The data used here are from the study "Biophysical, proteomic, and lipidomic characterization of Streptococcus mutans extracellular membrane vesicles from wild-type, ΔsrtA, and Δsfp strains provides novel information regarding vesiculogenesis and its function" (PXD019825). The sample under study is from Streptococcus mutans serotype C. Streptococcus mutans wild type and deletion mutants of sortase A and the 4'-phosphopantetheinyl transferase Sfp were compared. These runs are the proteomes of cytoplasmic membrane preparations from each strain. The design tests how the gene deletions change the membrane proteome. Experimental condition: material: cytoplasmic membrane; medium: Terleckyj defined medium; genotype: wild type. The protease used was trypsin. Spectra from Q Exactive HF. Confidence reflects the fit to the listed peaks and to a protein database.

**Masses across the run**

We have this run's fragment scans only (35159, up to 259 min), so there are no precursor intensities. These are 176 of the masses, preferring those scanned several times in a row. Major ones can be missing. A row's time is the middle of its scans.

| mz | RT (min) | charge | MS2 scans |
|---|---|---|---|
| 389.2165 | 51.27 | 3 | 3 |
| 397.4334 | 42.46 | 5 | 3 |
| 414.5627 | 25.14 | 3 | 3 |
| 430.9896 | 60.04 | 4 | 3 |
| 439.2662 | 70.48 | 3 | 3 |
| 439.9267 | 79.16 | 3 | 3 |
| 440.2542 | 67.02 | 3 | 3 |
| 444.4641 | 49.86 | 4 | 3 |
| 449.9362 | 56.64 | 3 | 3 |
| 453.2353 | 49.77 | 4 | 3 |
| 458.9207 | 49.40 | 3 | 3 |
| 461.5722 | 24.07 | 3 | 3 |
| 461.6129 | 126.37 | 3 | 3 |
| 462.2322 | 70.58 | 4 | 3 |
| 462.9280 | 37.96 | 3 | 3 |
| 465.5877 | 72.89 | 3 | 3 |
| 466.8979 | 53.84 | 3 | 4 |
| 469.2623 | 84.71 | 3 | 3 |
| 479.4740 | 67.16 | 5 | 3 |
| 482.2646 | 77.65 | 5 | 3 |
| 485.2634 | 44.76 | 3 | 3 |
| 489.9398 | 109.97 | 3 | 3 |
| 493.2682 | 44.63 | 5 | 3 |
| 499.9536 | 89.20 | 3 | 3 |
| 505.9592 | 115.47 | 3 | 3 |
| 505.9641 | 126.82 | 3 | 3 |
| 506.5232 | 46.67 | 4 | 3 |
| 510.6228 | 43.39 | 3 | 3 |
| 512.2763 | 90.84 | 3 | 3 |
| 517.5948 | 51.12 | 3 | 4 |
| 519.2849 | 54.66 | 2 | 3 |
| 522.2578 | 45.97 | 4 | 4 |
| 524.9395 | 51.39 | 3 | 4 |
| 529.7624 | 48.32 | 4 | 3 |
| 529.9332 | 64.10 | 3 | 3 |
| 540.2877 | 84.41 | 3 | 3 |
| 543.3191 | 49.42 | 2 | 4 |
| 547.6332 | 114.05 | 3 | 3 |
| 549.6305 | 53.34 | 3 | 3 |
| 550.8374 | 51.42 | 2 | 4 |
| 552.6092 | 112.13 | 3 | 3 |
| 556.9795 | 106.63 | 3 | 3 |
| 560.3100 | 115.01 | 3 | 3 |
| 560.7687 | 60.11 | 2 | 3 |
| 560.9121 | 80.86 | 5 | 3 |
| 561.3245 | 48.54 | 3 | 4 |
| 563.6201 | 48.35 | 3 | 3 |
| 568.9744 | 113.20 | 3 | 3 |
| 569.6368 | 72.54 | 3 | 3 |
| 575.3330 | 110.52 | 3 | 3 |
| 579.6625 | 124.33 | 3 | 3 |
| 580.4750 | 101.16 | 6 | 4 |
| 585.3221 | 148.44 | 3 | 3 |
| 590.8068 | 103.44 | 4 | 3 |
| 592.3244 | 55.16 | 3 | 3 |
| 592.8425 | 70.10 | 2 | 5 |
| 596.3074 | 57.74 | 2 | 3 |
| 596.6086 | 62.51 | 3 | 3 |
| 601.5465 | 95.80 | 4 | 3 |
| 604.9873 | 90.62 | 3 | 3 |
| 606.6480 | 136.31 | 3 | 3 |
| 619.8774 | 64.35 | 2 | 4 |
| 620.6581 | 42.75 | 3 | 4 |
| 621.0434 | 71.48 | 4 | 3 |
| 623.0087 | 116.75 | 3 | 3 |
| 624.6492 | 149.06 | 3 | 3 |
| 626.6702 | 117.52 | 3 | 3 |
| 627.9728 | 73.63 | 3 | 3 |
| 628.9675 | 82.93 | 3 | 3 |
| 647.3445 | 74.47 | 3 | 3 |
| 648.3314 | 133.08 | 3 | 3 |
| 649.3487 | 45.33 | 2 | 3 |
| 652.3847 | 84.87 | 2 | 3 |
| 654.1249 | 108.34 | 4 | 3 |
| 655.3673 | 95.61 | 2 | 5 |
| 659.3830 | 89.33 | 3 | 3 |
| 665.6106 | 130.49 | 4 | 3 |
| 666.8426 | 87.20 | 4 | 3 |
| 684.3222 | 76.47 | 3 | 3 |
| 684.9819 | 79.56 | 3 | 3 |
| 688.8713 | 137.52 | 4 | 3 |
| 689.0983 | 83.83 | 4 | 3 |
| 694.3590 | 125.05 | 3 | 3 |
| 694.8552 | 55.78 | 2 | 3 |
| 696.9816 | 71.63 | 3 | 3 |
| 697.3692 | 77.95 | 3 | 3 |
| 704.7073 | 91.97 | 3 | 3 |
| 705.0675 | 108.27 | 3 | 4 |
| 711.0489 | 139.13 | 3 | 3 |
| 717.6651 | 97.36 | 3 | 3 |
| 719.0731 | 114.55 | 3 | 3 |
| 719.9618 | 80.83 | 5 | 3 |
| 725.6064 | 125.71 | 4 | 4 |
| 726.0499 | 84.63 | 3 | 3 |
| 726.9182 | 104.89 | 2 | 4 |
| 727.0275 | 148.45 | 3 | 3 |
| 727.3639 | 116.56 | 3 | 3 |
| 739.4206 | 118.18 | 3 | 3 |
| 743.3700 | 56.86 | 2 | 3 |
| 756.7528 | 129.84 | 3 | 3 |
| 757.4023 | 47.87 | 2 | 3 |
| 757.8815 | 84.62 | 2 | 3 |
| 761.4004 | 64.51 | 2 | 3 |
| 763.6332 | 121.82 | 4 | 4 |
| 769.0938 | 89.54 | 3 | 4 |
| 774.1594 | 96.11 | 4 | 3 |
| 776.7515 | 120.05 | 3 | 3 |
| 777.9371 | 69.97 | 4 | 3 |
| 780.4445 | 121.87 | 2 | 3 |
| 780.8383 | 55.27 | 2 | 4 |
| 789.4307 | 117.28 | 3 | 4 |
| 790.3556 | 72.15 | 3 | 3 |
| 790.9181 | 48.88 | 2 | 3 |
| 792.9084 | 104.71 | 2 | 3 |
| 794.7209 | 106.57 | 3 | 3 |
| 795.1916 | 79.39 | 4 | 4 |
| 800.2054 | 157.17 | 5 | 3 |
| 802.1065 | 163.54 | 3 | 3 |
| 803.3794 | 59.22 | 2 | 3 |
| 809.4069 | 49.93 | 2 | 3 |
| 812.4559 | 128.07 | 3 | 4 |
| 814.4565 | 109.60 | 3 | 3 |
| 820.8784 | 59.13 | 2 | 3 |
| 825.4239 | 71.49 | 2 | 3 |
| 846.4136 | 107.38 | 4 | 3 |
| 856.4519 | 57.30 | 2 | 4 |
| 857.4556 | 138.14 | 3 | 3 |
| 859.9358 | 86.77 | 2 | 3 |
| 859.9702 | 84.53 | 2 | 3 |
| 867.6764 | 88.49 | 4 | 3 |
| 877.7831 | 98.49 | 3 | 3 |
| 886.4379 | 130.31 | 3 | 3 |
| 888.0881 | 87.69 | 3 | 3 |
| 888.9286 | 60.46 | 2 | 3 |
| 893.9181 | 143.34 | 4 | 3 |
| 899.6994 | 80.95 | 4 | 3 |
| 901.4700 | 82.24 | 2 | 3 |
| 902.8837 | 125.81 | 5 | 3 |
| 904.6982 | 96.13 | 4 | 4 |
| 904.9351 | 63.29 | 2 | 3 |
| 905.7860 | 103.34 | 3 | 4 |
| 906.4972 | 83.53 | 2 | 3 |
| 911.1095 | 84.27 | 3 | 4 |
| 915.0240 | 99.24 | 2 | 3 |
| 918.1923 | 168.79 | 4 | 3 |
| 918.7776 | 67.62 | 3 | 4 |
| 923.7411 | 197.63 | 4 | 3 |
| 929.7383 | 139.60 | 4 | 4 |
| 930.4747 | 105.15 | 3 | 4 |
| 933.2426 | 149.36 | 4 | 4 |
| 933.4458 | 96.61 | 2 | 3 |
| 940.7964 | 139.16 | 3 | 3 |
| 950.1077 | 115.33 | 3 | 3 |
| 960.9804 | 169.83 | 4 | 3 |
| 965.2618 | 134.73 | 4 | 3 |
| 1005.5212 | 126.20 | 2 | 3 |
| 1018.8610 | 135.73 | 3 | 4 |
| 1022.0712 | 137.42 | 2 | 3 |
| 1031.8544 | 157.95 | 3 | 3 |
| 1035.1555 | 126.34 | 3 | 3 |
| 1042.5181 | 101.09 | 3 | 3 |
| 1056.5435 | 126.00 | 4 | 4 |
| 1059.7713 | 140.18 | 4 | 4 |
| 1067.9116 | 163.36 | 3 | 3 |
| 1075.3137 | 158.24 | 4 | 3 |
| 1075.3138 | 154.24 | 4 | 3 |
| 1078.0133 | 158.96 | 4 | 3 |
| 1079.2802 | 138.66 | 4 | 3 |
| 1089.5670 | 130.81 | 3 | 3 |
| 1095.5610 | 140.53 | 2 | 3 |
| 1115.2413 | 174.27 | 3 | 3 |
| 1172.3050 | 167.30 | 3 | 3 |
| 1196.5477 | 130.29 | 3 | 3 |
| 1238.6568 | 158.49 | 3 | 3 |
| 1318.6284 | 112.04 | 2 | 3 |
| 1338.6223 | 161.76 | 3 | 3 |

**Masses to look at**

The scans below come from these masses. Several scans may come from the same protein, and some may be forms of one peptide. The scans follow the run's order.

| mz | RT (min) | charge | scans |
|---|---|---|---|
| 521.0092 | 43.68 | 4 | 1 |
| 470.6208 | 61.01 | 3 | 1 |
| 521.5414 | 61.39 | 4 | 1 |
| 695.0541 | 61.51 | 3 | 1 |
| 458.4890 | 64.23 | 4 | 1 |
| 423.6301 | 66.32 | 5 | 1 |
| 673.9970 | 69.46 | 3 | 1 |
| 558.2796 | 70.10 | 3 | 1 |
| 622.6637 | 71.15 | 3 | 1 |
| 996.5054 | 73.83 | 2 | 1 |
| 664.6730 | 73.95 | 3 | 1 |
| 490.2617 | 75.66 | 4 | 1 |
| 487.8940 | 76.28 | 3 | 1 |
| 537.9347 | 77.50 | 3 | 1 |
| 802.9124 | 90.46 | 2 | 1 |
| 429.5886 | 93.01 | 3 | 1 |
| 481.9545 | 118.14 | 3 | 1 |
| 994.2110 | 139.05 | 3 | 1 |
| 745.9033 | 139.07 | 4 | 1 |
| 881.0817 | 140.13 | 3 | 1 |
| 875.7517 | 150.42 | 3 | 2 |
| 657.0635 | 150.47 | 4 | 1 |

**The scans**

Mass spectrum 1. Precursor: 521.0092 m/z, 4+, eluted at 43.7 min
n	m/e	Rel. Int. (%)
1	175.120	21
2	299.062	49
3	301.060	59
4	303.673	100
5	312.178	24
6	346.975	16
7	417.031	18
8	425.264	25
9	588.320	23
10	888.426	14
Peak assignments: 175.120 y1 +R; 312.178 y2 +H; 425.264 y3 +L; 588.320 y4 +Y; 888.426 y7 +GNE
Best hit: SNNTIAHEVVQGNEYLHR
Estimated confidence: 90%

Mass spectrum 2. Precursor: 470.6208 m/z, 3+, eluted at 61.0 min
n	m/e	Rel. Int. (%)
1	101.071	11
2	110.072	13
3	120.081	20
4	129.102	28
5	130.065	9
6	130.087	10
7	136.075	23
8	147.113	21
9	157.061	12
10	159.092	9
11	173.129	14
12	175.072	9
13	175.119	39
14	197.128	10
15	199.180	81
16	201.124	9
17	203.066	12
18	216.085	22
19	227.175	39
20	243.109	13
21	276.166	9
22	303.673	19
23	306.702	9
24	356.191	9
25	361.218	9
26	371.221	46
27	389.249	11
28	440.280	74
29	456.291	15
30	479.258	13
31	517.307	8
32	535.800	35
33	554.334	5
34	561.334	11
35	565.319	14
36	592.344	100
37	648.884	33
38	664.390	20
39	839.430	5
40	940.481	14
Peak assignments: 175.119 y1 +R; 456.291 y4 +PLA; 306.702 y5++ +R; 371.221 y6++ +E; 479.258 y8++ +TD; 535.800 y9++ +L; 592.344 y10++ +L; 648.884 y11++ +L; 227.175 b2 +IL; 839.430 y7-NH3; 940.481 y8-NH3; 517.307 b9-H2O++; 199.180 a2
Best hit: ILLLTDERPLAR
Estimated confidence: 99%

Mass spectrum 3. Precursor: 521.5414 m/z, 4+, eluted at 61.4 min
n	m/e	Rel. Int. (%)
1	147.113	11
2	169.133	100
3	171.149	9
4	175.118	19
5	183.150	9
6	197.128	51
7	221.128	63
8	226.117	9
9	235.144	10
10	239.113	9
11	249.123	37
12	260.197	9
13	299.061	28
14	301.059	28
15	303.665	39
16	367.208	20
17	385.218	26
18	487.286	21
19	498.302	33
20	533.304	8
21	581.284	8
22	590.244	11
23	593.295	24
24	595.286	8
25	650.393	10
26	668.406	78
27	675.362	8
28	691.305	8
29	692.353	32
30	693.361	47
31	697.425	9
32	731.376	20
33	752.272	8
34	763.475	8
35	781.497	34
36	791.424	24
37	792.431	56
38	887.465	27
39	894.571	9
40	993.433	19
Peak assignments: 147.113 y1 +K; 385.218 y3 +HT; 498.302 y4 +I; 668.406 y6 +GI; 781.497 y7 +I; 894.571 y8 +I; 887.465 y15++; 595.286 b10++; 367.208 y3-H2O; 650.393 y6-H2O; 763.475 y7-H2O; 183.150 a2; 590.244 internal PVYDD
Best hit: IPVYDDDKDKIIGIIHTK
Estimated confidence: 90%

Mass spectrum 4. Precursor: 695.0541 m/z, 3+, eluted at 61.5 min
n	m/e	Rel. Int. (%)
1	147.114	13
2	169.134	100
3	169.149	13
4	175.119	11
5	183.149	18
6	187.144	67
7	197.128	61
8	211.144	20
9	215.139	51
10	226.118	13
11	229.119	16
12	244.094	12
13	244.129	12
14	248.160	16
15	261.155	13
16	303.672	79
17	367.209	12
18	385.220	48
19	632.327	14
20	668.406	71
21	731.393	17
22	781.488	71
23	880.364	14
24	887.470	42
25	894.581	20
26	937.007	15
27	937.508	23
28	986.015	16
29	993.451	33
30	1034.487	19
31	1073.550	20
The same neutral mass as scan 3, in a different charge state and at about the same time. Recurring here: that scan's y1, y3, y6, y7, y8 and y15++.
Peak assignments: 147.114 y1 +K; 248.160 y2 +T; 385.220 y3 +H; 668.406 y6 +GII; 781.488 y7 +I; 894.581 y8 +I; 887.470 y15++; 937.007 y16++ +V; 211.144 b2 +IP; 367.209 y3-H2O; 183.149 a2; 937.508 y16++ isotope
Best hit: IPVYDDDKDKIIGIIHTK
Estimated confidence: 90%

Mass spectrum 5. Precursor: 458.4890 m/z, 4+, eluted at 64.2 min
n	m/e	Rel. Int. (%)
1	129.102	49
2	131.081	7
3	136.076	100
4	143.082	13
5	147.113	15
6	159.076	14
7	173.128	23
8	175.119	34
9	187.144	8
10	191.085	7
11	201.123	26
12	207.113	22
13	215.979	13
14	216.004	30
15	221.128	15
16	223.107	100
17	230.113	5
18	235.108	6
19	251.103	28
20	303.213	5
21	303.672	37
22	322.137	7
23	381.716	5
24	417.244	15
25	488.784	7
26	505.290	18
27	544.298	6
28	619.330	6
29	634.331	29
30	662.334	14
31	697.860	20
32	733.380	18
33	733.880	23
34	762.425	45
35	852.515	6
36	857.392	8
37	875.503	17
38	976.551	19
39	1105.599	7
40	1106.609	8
Peak assignments: 175.119 y1 +R; 303.213 y2 +K; 505.290 y4 +AM; 634.331 y5 +E; 762.425 y6 +K; 381.716 y6++; 875.503 y7 +I; 976.551 y8 +T; 488.784 y8++; 1105.599 y9 +E; 662.334 y11++ +SM; 697.860 y12++ +A; 733.380 y13++ +A; 201.123 b2 +IS; 544.298 y9-H2O++; 173.128 a2; 131.081 internal AS-CO; 143.082 internal AA; 159.076 internal AS; 207.113 internal YA-CO; 223.107 internal SY-CO; 230.113 internal AAS; 235.108 internal YA; 251.103 internal SY; 322.137 internal SYA; 136.076 imm. Y; 733.880 y13++ isotope; 1106.609 y9 isotope
Best hit: ISYAASMETIKEAMKR via the M+2 peak
Estimated confidence: 99%

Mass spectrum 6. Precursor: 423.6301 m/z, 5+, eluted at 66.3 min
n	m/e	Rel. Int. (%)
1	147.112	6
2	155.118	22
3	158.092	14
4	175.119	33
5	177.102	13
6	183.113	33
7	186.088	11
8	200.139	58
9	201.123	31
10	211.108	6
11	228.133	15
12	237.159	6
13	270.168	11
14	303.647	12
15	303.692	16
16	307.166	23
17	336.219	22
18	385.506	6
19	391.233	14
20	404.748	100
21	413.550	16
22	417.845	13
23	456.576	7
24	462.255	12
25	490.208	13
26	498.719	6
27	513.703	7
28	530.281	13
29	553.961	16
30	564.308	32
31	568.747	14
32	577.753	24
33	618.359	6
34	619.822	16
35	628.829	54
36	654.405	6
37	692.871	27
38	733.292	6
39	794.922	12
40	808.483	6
Peak assignments: 175.119 y1 +R; 336.219 y5++; 808.483 y6 +H; 404.748 y6++; 270.168 y6+++; 462.255 y7++ +D; 564.308 y9++ +GF; 628.829 y10++ +E; 692.871 y11++ +K; 794.922 y13++ +GF; 530.281 y13+++; 553.961 y14+++ +A; 228.133 b2 +NL; 158.092 y1-NH3; 654.405 y5-NH3; 619.822 y10-H2O++; 211.108 b2-NH3; 200.139 a2; 186.088 internal NA
Best hit: NLLNAGFKEGFDHINLRR
Estimated confidence: 99%

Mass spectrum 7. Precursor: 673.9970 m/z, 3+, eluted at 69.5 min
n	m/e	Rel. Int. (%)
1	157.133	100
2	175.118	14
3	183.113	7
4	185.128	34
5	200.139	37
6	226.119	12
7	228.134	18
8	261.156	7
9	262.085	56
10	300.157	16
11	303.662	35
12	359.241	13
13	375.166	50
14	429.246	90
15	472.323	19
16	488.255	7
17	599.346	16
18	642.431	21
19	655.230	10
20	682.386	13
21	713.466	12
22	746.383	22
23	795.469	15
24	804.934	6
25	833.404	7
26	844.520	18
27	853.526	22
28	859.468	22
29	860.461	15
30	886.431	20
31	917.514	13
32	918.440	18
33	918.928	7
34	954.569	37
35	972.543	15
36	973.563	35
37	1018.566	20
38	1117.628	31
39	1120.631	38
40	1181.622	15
Peak assignments: 175.118 y1 +R; 359.241 y3 +AL; 472.323 y4 +L; 642.431 y6 +GL; 713.466 y7 +A; 917.514 y9 +GM(+15.99); 1018.566 y10 +T; 1181.622 y11 +Y; 918.440 y17++; 185.128 b2 +AI; 300.157 b3 +D; 853.526 y9-CH4SO; 954.569 y10-CH4SO; 1117.628 y11-CH4SO; 886.431 y17-CH4SO++; 157.133 a2
Best hit: AIDADESHYTGM(+15.99)AGLLALR
Estimated confidence: 99%

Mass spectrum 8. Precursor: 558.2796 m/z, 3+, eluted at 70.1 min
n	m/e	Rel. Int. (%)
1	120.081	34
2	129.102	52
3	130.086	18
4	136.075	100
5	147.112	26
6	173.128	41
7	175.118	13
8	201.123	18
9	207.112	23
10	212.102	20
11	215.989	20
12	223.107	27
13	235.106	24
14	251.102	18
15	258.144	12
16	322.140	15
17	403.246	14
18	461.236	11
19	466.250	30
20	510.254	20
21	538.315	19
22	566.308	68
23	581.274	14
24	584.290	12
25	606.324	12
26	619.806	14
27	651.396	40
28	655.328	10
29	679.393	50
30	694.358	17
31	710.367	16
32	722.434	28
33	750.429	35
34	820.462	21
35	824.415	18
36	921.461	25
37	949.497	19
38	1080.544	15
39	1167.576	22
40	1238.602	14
Peak assignments: 147.112 y1 +K; 606.324 y5; 820.462 y7 +TI; 949.497 y8 +E; 1080.544 y9 +M; 1167.576 y10 +S; 584.290 y10++; 1238.602 y11 +A; 619.806 y11++; 655.328 y12++ +A; 201.123 b2 +IS; 129.102 y1-H2O; 130.086 y1-NH3; 466.250 y8-H2O++; 173.128 a2; 322.140 internal SYA; 136.075 imm. Y
Best hit: ISYAASMETIKEAMK
Estimated confidence: 99%
Likely co-fragmented peptide: RVFYIAPNSLSFEK [z=3] - 403.246 b3; 510.254 y4; 566.308 b4; 679.393 b5; 710.367 y6; 750.429 b6; 824.415 y7; 921.461 y8

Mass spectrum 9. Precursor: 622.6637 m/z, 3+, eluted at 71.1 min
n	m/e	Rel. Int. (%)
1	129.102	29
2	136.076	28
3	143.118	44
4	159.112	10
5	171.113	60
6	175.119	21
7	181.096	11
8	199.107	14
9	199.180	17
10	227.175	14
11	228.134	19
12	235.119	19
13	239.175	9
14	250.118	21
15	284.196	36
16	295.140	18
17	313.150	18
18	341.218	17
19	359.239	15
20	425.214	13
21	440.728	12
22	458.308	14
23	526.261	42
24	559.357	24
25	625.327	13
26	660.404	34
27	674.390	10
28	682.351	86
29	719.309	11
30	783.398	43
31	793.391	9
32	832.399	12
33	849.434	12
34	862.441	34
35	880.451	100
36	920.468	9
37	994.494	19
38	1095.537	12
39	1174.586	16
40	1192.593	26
Peak assignments: 175.119 y1 +R; 425.214 y3 +YS; 526.261 y4 +T; 625.327 y5 +V; 682.351 y6 +G; 783.398 y7 +T; 880.451 y8 +P; 440.728 y8++; 994.494 y9 +N; 1095.537 y10 +T; 1192.593 y11 +P; 171.113 b2 +AV; 284.196 b3 +I; 674.390 b6 +LNY; 862.441 y8-H2O; 1174.586 y11-H2O; 143.118 a2; 181.096 internal PT-H2O; 199.107 internal PT; 199.180 internal IL-CO; 227.175 internal IL; 228.134 internal LN; 295.140 internal PTN-H2O; 313.150 internal PTN; 341.218 internal ILN; 136.076 imm. Y
Best hit: AVILNYPTNPTGVTYSR
Estimated confidence: 99%

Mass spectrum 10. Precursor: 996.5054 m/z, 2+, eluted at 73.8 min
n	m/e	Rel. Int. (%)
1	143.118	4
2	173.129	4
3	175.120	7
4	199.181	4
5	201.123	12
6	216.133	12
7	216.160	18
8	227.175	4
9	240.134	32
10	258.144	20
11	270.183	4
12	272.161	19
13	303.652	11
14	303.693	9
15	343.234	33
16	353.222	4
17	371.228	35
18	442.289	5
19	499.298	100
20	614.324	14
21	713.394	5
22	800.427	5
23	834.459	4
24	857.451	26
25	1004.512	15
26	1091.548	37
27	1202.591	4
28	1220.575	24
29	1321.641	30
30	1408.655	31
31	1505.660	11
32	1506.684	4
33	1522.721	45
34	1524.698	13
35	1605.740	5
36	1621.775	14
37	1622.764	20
Peak assignments: 175.120 y1 +R; 499.298 y5; 614.324 y6 +D; 713.394 y7 +V; 800.427 y8 +S; 857.451 y9 +G; 1004.512 y10 +F; 1091.548 y11 +S; 1220.575 y12 +E; 1321.641 y13 +T; 1408.655 y14 +S; 1522.721 y15 +N; 1621.775 y16 +V; 201.123 b2 +VT; 258.144 b3 +G; 371.228 b4 +L; 1202.591 y12-H2O; 240.134 b3-H2O; 353.222 b4-H2O; 173.129 a2; 343.234 a4; 270.183 internal GLV; 272.161 internal TGL
Best hit: VTGLVNSTESFGSVDGPGIR
Estimated confidence: 99%

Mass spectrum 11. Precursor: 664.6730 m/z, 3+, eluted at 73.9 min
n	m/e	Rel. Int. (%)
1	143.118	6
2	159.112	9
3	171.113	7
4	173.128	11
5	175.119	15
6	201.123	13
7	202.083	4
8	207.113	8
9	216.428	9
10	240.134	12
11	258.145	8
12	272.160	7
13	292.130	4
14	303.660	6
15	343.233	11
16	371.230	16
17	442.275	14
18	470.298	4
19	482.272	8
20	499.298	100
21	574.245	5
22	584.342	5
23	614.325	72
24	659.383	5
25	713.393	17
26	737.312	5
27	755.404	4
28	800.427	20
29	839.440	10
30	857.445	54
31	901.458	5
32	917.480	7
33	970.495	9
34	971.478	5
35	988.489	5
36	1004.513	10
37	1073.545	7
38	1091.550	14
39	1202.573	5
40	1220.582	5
Same neutral mass as scan 10, in a different charge state and at about the same time. Shared peaks include that scan's y5, y6, y7, y8, y9, y10, y11 and y12.
Peak assignments: 175.119 y1 +R; 442.275 y4 +PGI; 499.298 y5 +G; 614.325 y6 +D; 713.393 y7 +V; 800.427 y8 +S; 857.445 y9 +G; 1004.513 y10 +F; 1091.550 y11 +S; 1220.582 y12 +E; 201.123 b2 +VT; 258.145 b3 +G; 371.230 b4 +L; 470.298 b5 +V; 584.342 b6 +N; 901.458 b9 +STE; 988.489 b10 +S; 482.272 y5-NH3; 839.440 y9-H2O; 1073.545 y11-H2O; 1202.573 y12-H2O; 240.134 b3-H2O; 755.404 b8-NH3; 970.495 b10-H2O; 971.478 b10-NH3; 173.128 a2; 343.233 a4; 143.118 internal GL-CO; 171.113 internal GL; 202.083 internal NS; 272.160 internal TGL; 292.130 internal SFG
Best hit: VTGLVNSTESFGSVDGPGIR
Estimated confidence: 99%

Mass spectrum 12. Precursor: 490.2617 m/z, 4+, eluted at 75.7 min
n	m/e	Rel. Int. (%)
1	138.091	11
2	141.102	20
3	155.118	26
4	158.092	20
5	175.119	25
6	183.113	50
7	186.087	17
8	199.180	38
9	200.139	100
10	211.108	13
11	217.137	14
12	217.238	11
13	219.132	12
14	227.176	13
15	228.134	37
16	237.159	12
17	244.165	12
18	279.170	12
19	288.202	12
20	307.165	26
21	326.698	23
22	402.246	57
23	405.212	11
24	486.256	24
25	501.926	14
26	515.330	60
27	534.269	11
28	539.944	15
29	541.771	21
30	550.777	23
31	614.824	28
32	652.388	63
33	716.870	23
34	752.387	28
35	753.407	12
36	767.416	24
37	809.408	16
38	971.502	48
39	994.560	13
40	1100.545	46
Against scan 6, the neutral mass is about 156.10 Da lighter. The peaks in common include that scan's b2 and y1. Shifted by that mass, divided by the ion's charge: scan 6's y6 to 652.388 (y5 here), y6++ to 326.698 (y5++ here), y9++ to 486.256 (y8++ here), y10++ to 550.777 (y9++ here), y11++ to 614.824 (y10++ here).
Peak assignments: 175.119 y1 +R; 288.202 y2 +L; 402.246 y3 +N; 515.330 y4 +I; 652.388 y5 +H; 326.698 y5++; 767.416 y6 +D; 971.502 y8 +GF; 486.256 y8++; 1100.545 y9 +E; 550.777 y9++; 614.824 y10++ +K; 716.870 y12++ +GF; 752.387 y13++ +A; 501.926 y13+++; 809.408 y14++ +N; 539.944 y14+++; 228.134 b2 +NL; 158.092 y1-NH3; 541.771 y9-H2O++; 211.108 b2-NH3; 200.139 a2; 186.087 internal NA; 199.180 internal LL-CO; 227.176 internal LL; 405.212 internal FKE
Best hit: NLLNAGFKEGFDHINLR
Estimated confidence: 99%

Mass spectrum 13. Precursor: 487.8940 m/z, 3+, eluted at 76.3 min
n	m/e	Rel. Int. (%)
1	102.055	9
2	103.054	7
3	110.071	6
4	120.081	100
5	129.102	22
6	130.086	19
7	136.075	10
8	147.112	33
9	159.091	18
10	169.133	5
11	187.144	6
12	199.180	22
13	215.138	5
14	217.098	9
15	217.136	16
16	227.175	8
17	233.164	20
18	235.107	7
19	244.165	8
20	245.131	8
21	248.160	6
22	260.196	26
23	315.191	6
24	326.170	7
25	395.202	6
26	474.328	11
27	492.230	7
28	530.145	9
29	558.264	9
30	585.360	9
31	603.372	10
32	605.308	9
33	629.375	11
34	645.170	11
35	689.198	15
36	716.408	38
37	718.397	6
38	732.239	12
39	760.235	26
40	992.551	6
Peak assignments: 147.112 y1 +K; 492.230 y4 +DTE; 605.308 y5 +I; 129.102 y1-H2O; 130.086 y1-NH3; 102.055 a1; 159.091 imm. W
Best hit: ENAQNWNIDTEK
Estimated confidence: 75%

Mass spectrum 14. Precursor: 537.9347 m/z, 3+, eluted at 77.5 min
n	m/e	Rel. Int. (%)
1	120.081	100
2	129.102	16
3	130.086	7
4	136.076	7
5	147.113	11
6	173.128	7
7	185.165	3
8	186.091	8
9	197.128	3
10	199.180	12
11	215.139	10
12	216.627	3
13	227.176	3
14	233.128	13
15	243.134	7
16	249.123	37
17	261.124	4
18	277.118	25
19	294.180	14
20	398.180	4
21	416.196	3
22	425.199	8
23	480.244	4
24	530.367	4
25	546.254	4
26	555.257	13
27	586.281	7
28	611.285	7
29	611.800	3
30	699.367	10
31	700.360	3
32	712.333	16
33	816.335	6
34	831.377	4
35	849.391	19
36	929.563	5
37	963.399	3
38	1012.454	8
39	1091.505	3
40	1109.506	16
Peak assignments: 147.113 y1 +K; 294.180 y2 +F; 480.244 y4 +GE; 611.285 y5 +M; 712.333 y6 +T; 849.391 y7 +H; 425.199 y7++; 1012.454 y8 +Y; 1109.506 y9 +P; 555.257 y9++; 611.800 y10++ +L; 277.118 b2 +FE; 129.102 y1-H2O; 130.086 y1-NH3; 831.377 y7-H2O; 416.196 y7-H2O++; 1091.505 y9-H2O; 546.254 y9-H2O++; 586.281 b10-H2O++; 249.123 a2; 199.180 internal IL-CO; 215.139 internal EI-CO; 227.176 internal IL; 233.128 internal PY-CO; 243.134 internal EI; 261.124 internal PY; 398.180 internal PYH; 120.081 imm. F; 136.076 imm. Y
Best hit: FEILPYHTMGEFK
Estimated confidence: 99%

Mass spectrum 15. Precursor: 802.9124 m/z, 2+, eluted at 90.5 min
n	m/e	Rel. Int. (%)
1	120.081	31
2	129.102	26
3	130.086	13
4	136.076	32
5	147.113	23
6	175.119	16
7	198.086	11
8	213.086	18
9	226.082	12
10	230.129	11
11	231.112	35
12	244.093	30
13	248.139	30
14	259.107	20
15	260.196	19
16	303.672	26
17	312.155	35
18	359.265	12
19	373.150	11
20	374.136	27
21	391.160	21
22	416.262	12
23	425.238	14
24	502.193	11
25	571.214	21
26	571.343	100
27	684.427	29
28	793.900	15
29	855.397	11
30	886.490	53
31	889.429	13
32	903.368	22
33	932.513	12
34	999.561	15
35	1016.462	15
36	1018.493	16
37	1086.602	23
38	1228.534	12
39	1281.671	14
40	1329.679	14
Peak assignments: 147.113 y1 +K; 260.196 y2 +L; 359.265 y3 +V; 571.343 y5 +PD; 684.427 y6 +I; 886.490 y8 +SD; 999.561 y9 +I; 1086.602 y10 +S; 1329.679 y12 +DQ; 391.160 b3 +QFD; 129.102 y1-H2O; 130.086 y1-NH3; 259.107 b2-NH3; 373.150 b3-H2O; 374.136 b3-NH3; 502.193 b4-NH3; 1016.462 b9-H2O; 1228.534 b11-H2O; 248.139 a2; 793.900 p-H2O++; 213.086 internal PD; 244.093 internal DQ; 312.155 internal PDV; 425.238 internal IPDV; 120.081 imm. F
Best hit: QFDQSISDIPDVLK
Estimated confidence: 99%

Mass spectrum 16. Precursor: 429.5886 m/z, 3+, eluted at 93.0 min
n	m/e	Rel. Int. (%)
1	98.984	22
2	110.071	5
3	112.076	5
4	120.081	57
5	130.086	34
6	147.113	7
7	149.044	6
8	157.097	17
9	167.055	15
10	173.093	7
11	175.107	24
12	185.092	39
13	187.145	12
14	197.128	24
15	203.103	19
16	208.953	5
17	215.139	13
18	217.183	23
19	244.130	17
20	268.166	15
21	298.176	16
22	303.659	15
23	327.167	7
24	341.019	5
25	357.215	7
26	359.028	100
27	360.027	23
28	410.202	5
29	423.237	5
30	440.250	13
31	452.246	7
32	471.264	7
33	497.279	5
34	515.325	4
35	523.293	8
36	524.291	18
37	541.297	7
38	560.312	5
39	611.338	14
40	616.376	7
Peak assignments: no ion series assigned
Best hit: no peptide assigned

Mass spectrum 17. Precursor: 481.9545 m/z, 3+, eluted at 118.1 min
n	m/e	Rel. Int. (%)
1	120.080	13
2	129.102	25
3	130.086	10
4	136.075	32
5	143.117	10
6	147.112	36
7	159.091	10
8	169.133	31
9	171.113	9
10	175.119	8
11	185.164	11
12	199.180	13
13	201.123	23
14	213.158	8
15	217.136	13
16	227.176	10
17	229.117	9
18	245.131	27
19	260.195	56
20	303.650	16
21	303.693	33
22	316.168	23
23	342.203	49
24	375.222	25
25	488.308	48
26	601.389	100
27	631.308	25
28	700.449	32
Peak assignments: 147.112 y1 +K; 260.195 y2 +I; 375.222 y3 +D; 488.308 y4 +L; 601.389 y5 +L; 245.131 b2 +LM; 316.168 b3 +A; 631.308 b6 +VTD; 129.102 y1-H2O; 130.086 y1-NH3; 217.136 a2; 143.117 internal AV-CO; 171.113 internal AV; 185.164 internal LV-CO; 199.180 internal LL-CO; 201.123 internal VT; 213.158 internal LV; 227.176 internal LL; 229.117 internal DL; 342.203 internal LLD
Best hit: LMAVTDLVLLDIK
Estimated confidence: 99%

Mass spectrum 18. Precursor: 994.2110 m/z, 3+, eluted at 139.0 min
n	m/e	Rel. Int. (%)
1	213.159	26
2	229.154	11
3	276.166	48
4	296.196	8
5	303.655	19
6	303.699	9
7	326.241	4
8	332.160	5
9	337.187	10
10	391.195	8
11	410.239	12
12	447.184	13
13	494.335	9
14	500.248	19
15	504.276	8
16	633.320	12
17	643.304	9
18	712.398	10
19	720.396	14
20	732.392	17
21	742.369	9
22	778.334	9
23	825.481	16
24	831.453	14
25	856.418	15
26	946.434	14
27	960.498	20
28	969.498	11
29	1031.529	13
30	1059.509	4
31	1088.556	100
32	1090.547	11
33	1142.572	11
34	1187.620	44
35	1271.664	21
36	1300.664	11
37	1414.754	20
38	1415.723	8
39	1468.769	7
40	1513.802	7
Peak assignments: 276.166 y2 +TR; 391.195 y3 +D; 504.276 y4 +I; 633.320 y5 +E; 732.392 y6 +V; 831.453 y7 +V; 960.498 y8 +E; 1031.529 y9 +A; 1088.556 y10 +G; 1187.620 y11 +V; 1414.754 y13 +NL; 1513.802 y14 +V; 213.159 b2 +VL; 326.241 b3 +L; 494.335 b5 +PA; 825.481 b8 +PAY; 1271.664 b12; 296.196 internal PVV; 332.160 internal PAY; 337.187 internal PAPA; 410.239 internal PVVN; 447.184 internal PGYE; 500.248 internal PAPAY; 643.304 internal PGYEPV
Best hit: VLLPAPAYPGYEPVVNLVGAEVVEIDTR
Estimated confidence: 90%

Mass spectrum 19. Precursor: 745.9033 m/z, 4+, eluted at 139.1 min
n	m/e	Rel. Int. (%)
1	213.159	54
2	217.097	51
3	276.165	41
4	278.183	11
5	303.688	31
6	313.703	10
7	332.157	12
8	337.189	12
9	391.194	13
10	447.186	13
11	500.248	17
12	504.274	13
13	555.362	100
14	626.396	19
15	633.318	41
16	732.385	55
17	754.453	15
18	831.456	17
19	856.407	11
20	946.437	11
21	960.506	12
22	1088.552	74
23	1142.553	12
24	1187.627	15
The same neutral mass as scan 18, at another charge and at about the same time. The peaks in common include scan 18's y3, y4, y5, y6, y7, y8, y10 and y11.
Peak assignments: 276.165 y2 +TR; 391.194 y3 +D; 504.274 y4 +I; 633.318 y5 +E; 732.385 y6 +V; 831.456 y7 +V; 960.506 y8 +E; 1088.552 y10 +GA; 1187.627 y11 +V; 213.159 b2 +VL; 332.157 internal PAY; 447.186 internal PGYE; 500.248 internal PAPAY
Best hit: VLLPAPAYPGYEPVVNLVGAEVVEIDTR
Estimated confidence: 90%

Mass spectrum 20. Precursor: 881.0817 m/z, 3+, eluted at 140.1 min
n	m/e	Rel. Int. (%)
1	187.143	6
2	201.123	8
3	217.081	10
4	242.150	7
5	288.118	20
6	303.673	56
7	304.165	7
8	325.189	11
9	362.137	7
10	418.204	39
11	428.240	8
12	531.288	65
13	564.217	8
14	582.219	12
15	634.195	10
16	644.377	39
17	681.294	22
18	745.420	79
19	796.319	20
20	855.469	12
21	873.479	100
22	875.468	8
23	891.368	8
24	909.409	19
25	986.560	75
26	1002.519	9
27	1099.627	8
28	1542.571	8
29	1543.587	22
Peak assignments: 304.165 y2 +ER; 418.204 y3 +N; 531.288 y4 +L; 644.377 y5 +I; 745.420 y6 +T; 873.479 y7 +Q; 986.560 y8 +I; 217.081 b2 +TD; 288.118 b3 +A; 582.219 b5 +FM(+15.99); 681.294 b6 +V; 796.319 b7 +D; 909.409 b8 +I; 1542.571 b14; 855.469 y7-H2O; 428.240 y7-H2O++; 564.217 b5-H2O; 242.150 internal IQ; 362.137 internal M(+15.99)VD
Best hit: TDAFM(+15.99)VDINDDSSDIIQTILNER
Estimated confidence: 99%

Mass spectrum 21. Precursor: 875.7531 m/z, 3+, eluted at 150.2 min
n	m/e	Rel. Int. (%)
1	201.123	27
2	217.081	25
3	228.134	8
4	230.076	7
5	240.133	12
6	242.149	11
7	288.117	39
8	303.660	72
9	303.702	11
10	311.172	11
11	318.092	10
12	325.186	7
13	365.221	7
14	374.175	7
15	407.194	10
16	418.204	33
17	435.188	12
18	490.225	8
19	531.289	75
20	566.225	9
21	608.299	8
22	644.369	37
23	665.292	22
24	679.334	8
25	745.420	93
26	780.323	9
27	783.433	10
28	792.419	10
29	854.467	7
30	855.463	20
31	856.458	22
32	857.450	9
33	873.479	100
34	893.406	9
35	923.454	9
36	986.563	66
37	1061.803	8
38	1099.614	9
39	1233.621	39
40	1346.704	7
Against scan 20, this peptide measures about 15.99 Da lighter. Recurring here: that scan's b2, b3, y3, y4, y5, y6, y7 and y8. Shifted by that mass: that scan's b5 to 566.225, b7 to 780.323, b8 to 893.406.
Peak assignments: 418.204 y3 +NER; 531.289 y4 +L; 644.369 y5 +I; 745.420 y6 +T; 873.479 y7 +Q; 986.563 y8 +I; 923.454 y16++; 217.081 b2 +TD; 288.117 b3 +A; 435.188 b4 +F; 566.225 b5 +M; 665.292 b6 +V; 780.323 b7 +D; 893.406 b8 +I; 855.463 y7-H2O; 856.458 y7-NH3; 407.194 a4; 228.134 internal IN; 230.076 internal ND; 242.149 internal IQ; 318.092 internal DDS
Best hit: TDAFMVDINDDSSDIIQTILNER
Estimated confidence: 99%

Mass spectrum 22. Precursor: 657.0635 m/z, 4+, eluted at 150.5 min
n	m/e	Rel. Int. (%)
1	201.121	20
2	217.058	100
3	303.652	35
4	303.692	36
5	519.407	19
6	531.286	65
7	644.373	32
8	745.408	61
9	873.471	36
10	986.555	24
The same neutral mass as scan 21, at another charge and at about the same time. The peaks in common include that scan's y4, y5, y6, y7 and y8.
Peak assignments: 531.286 y4; 644.373 y5 +I; 745.408 y6 +T; 873.471 y7 +Q; 986.555 y8 +I
Best hit: TDAFMVDINDDSSDIIQTILNER
Estimated confidence: 60%

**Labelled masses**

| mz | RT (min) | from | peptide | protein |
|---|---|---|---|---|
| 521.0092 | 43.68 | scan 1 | SNNTIAHEVVQGNEYLHR | mtlR |
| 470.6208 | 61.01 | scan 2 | ILLLTDERPLAR | mtlR |
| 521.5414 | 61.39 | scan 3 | IPVYDDDKDKIIGIIHTK | hlyX |
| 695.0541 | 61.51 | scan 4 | IPVYDDDKDKIIGIIHTK | hlyX |
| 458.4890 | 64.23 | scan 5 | ISYAASMETIKEAMKR via the M+2 peak | Aminotransferase (Q8DWM1) |
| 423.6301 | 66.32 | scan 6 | NLLNAGFKEGFDHINLRR | hlyX |
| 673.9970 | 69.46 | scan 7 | AIDADESHYTGM(+15.99)AGLLALR | Aminotransferase (Q8DWM1) |
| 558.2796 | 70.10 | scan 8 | ISYAASMETIKEAMK | Aminotransferase (Q8DWM1) |
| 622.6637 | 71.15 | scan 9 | AVILNYPTNPTGVTYSR | Aminotransferase (Q8DWM1) |
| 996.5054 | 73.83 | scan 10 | VTGLVNSTESFGSVDGPGIR | act |
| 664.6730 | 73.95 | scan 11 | VTGLVNSTESFGSVDGPGIR | act |
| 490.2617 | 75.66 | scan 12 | NLLNAGFKEGFDHINLR | hlyX |
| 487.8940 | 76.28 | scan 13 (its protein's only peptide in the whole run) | ENAQNWNIDTEK (uncertain) | Alpha/beta hydrolase (A0AAX1K4X3), if the peptide is right (rests on one peptide) |
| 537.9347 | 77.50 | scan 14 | FEILPYHTMGEFK | act |
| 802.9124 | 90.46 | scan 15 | QFDQSISDIPDVLK | Aminotransferase (Q8DWM1) |
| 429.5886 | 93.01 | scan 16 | unknown | - |
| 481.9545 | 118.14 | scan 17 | LMAVTDLVLLDIK | act |
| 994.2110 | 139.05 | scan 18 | VLLPAPAYPGYEPVVNLVGAEVVEIDTR | Aminotransferase (Q8DWM1) |
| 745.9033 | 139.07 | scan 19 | VLLPAPAYPGYEPVVNLVGAEVVEIDTR | Aminotransferase (Q8DWM1) |
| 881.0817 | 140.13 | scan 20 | TDAFM(+15.99)VDINDDSSDIIQTILNER | hlyX |
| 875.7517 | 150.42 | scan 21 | TDAFMVDINDDSSDIIQTILNER | hlyX |
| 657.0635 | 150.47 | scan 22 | TDAFMVDINDDSSDIIQTILNER (uncertain) | hlyX, if the peptide is right |

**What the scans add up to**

- Scans 1 and 2: 2 peptides of Putative transcriptional regulator MtlR (mtlR, Q02425). These scans cover residues 328-345 and 387-398 of its 650 residues.
- Scans 3, 4, 6, 12, 20 and 21: 4 peptides of Putative hemolysin (hlyX, O68574). These scans cover residues 224-246 and 250-285 of its 445 residues. Scan 22 may belong here too.
- Scans 5, 7, 8, 9, 15, 18 and 19: 6 peptides of Aminotransferase (SMU_24, Q8DWM1). These scans cover residues 21-34, 55-73, 118-145, 169-185 and 366-381 of its 391 residues.
- Scans 10, 11, 14 and 17: 3 peptides of Pyruvate formate-lyase-activating enzyme (act, O68575). These scans cover residues 10-29, 132-144 and 209-221 of its 263 residues.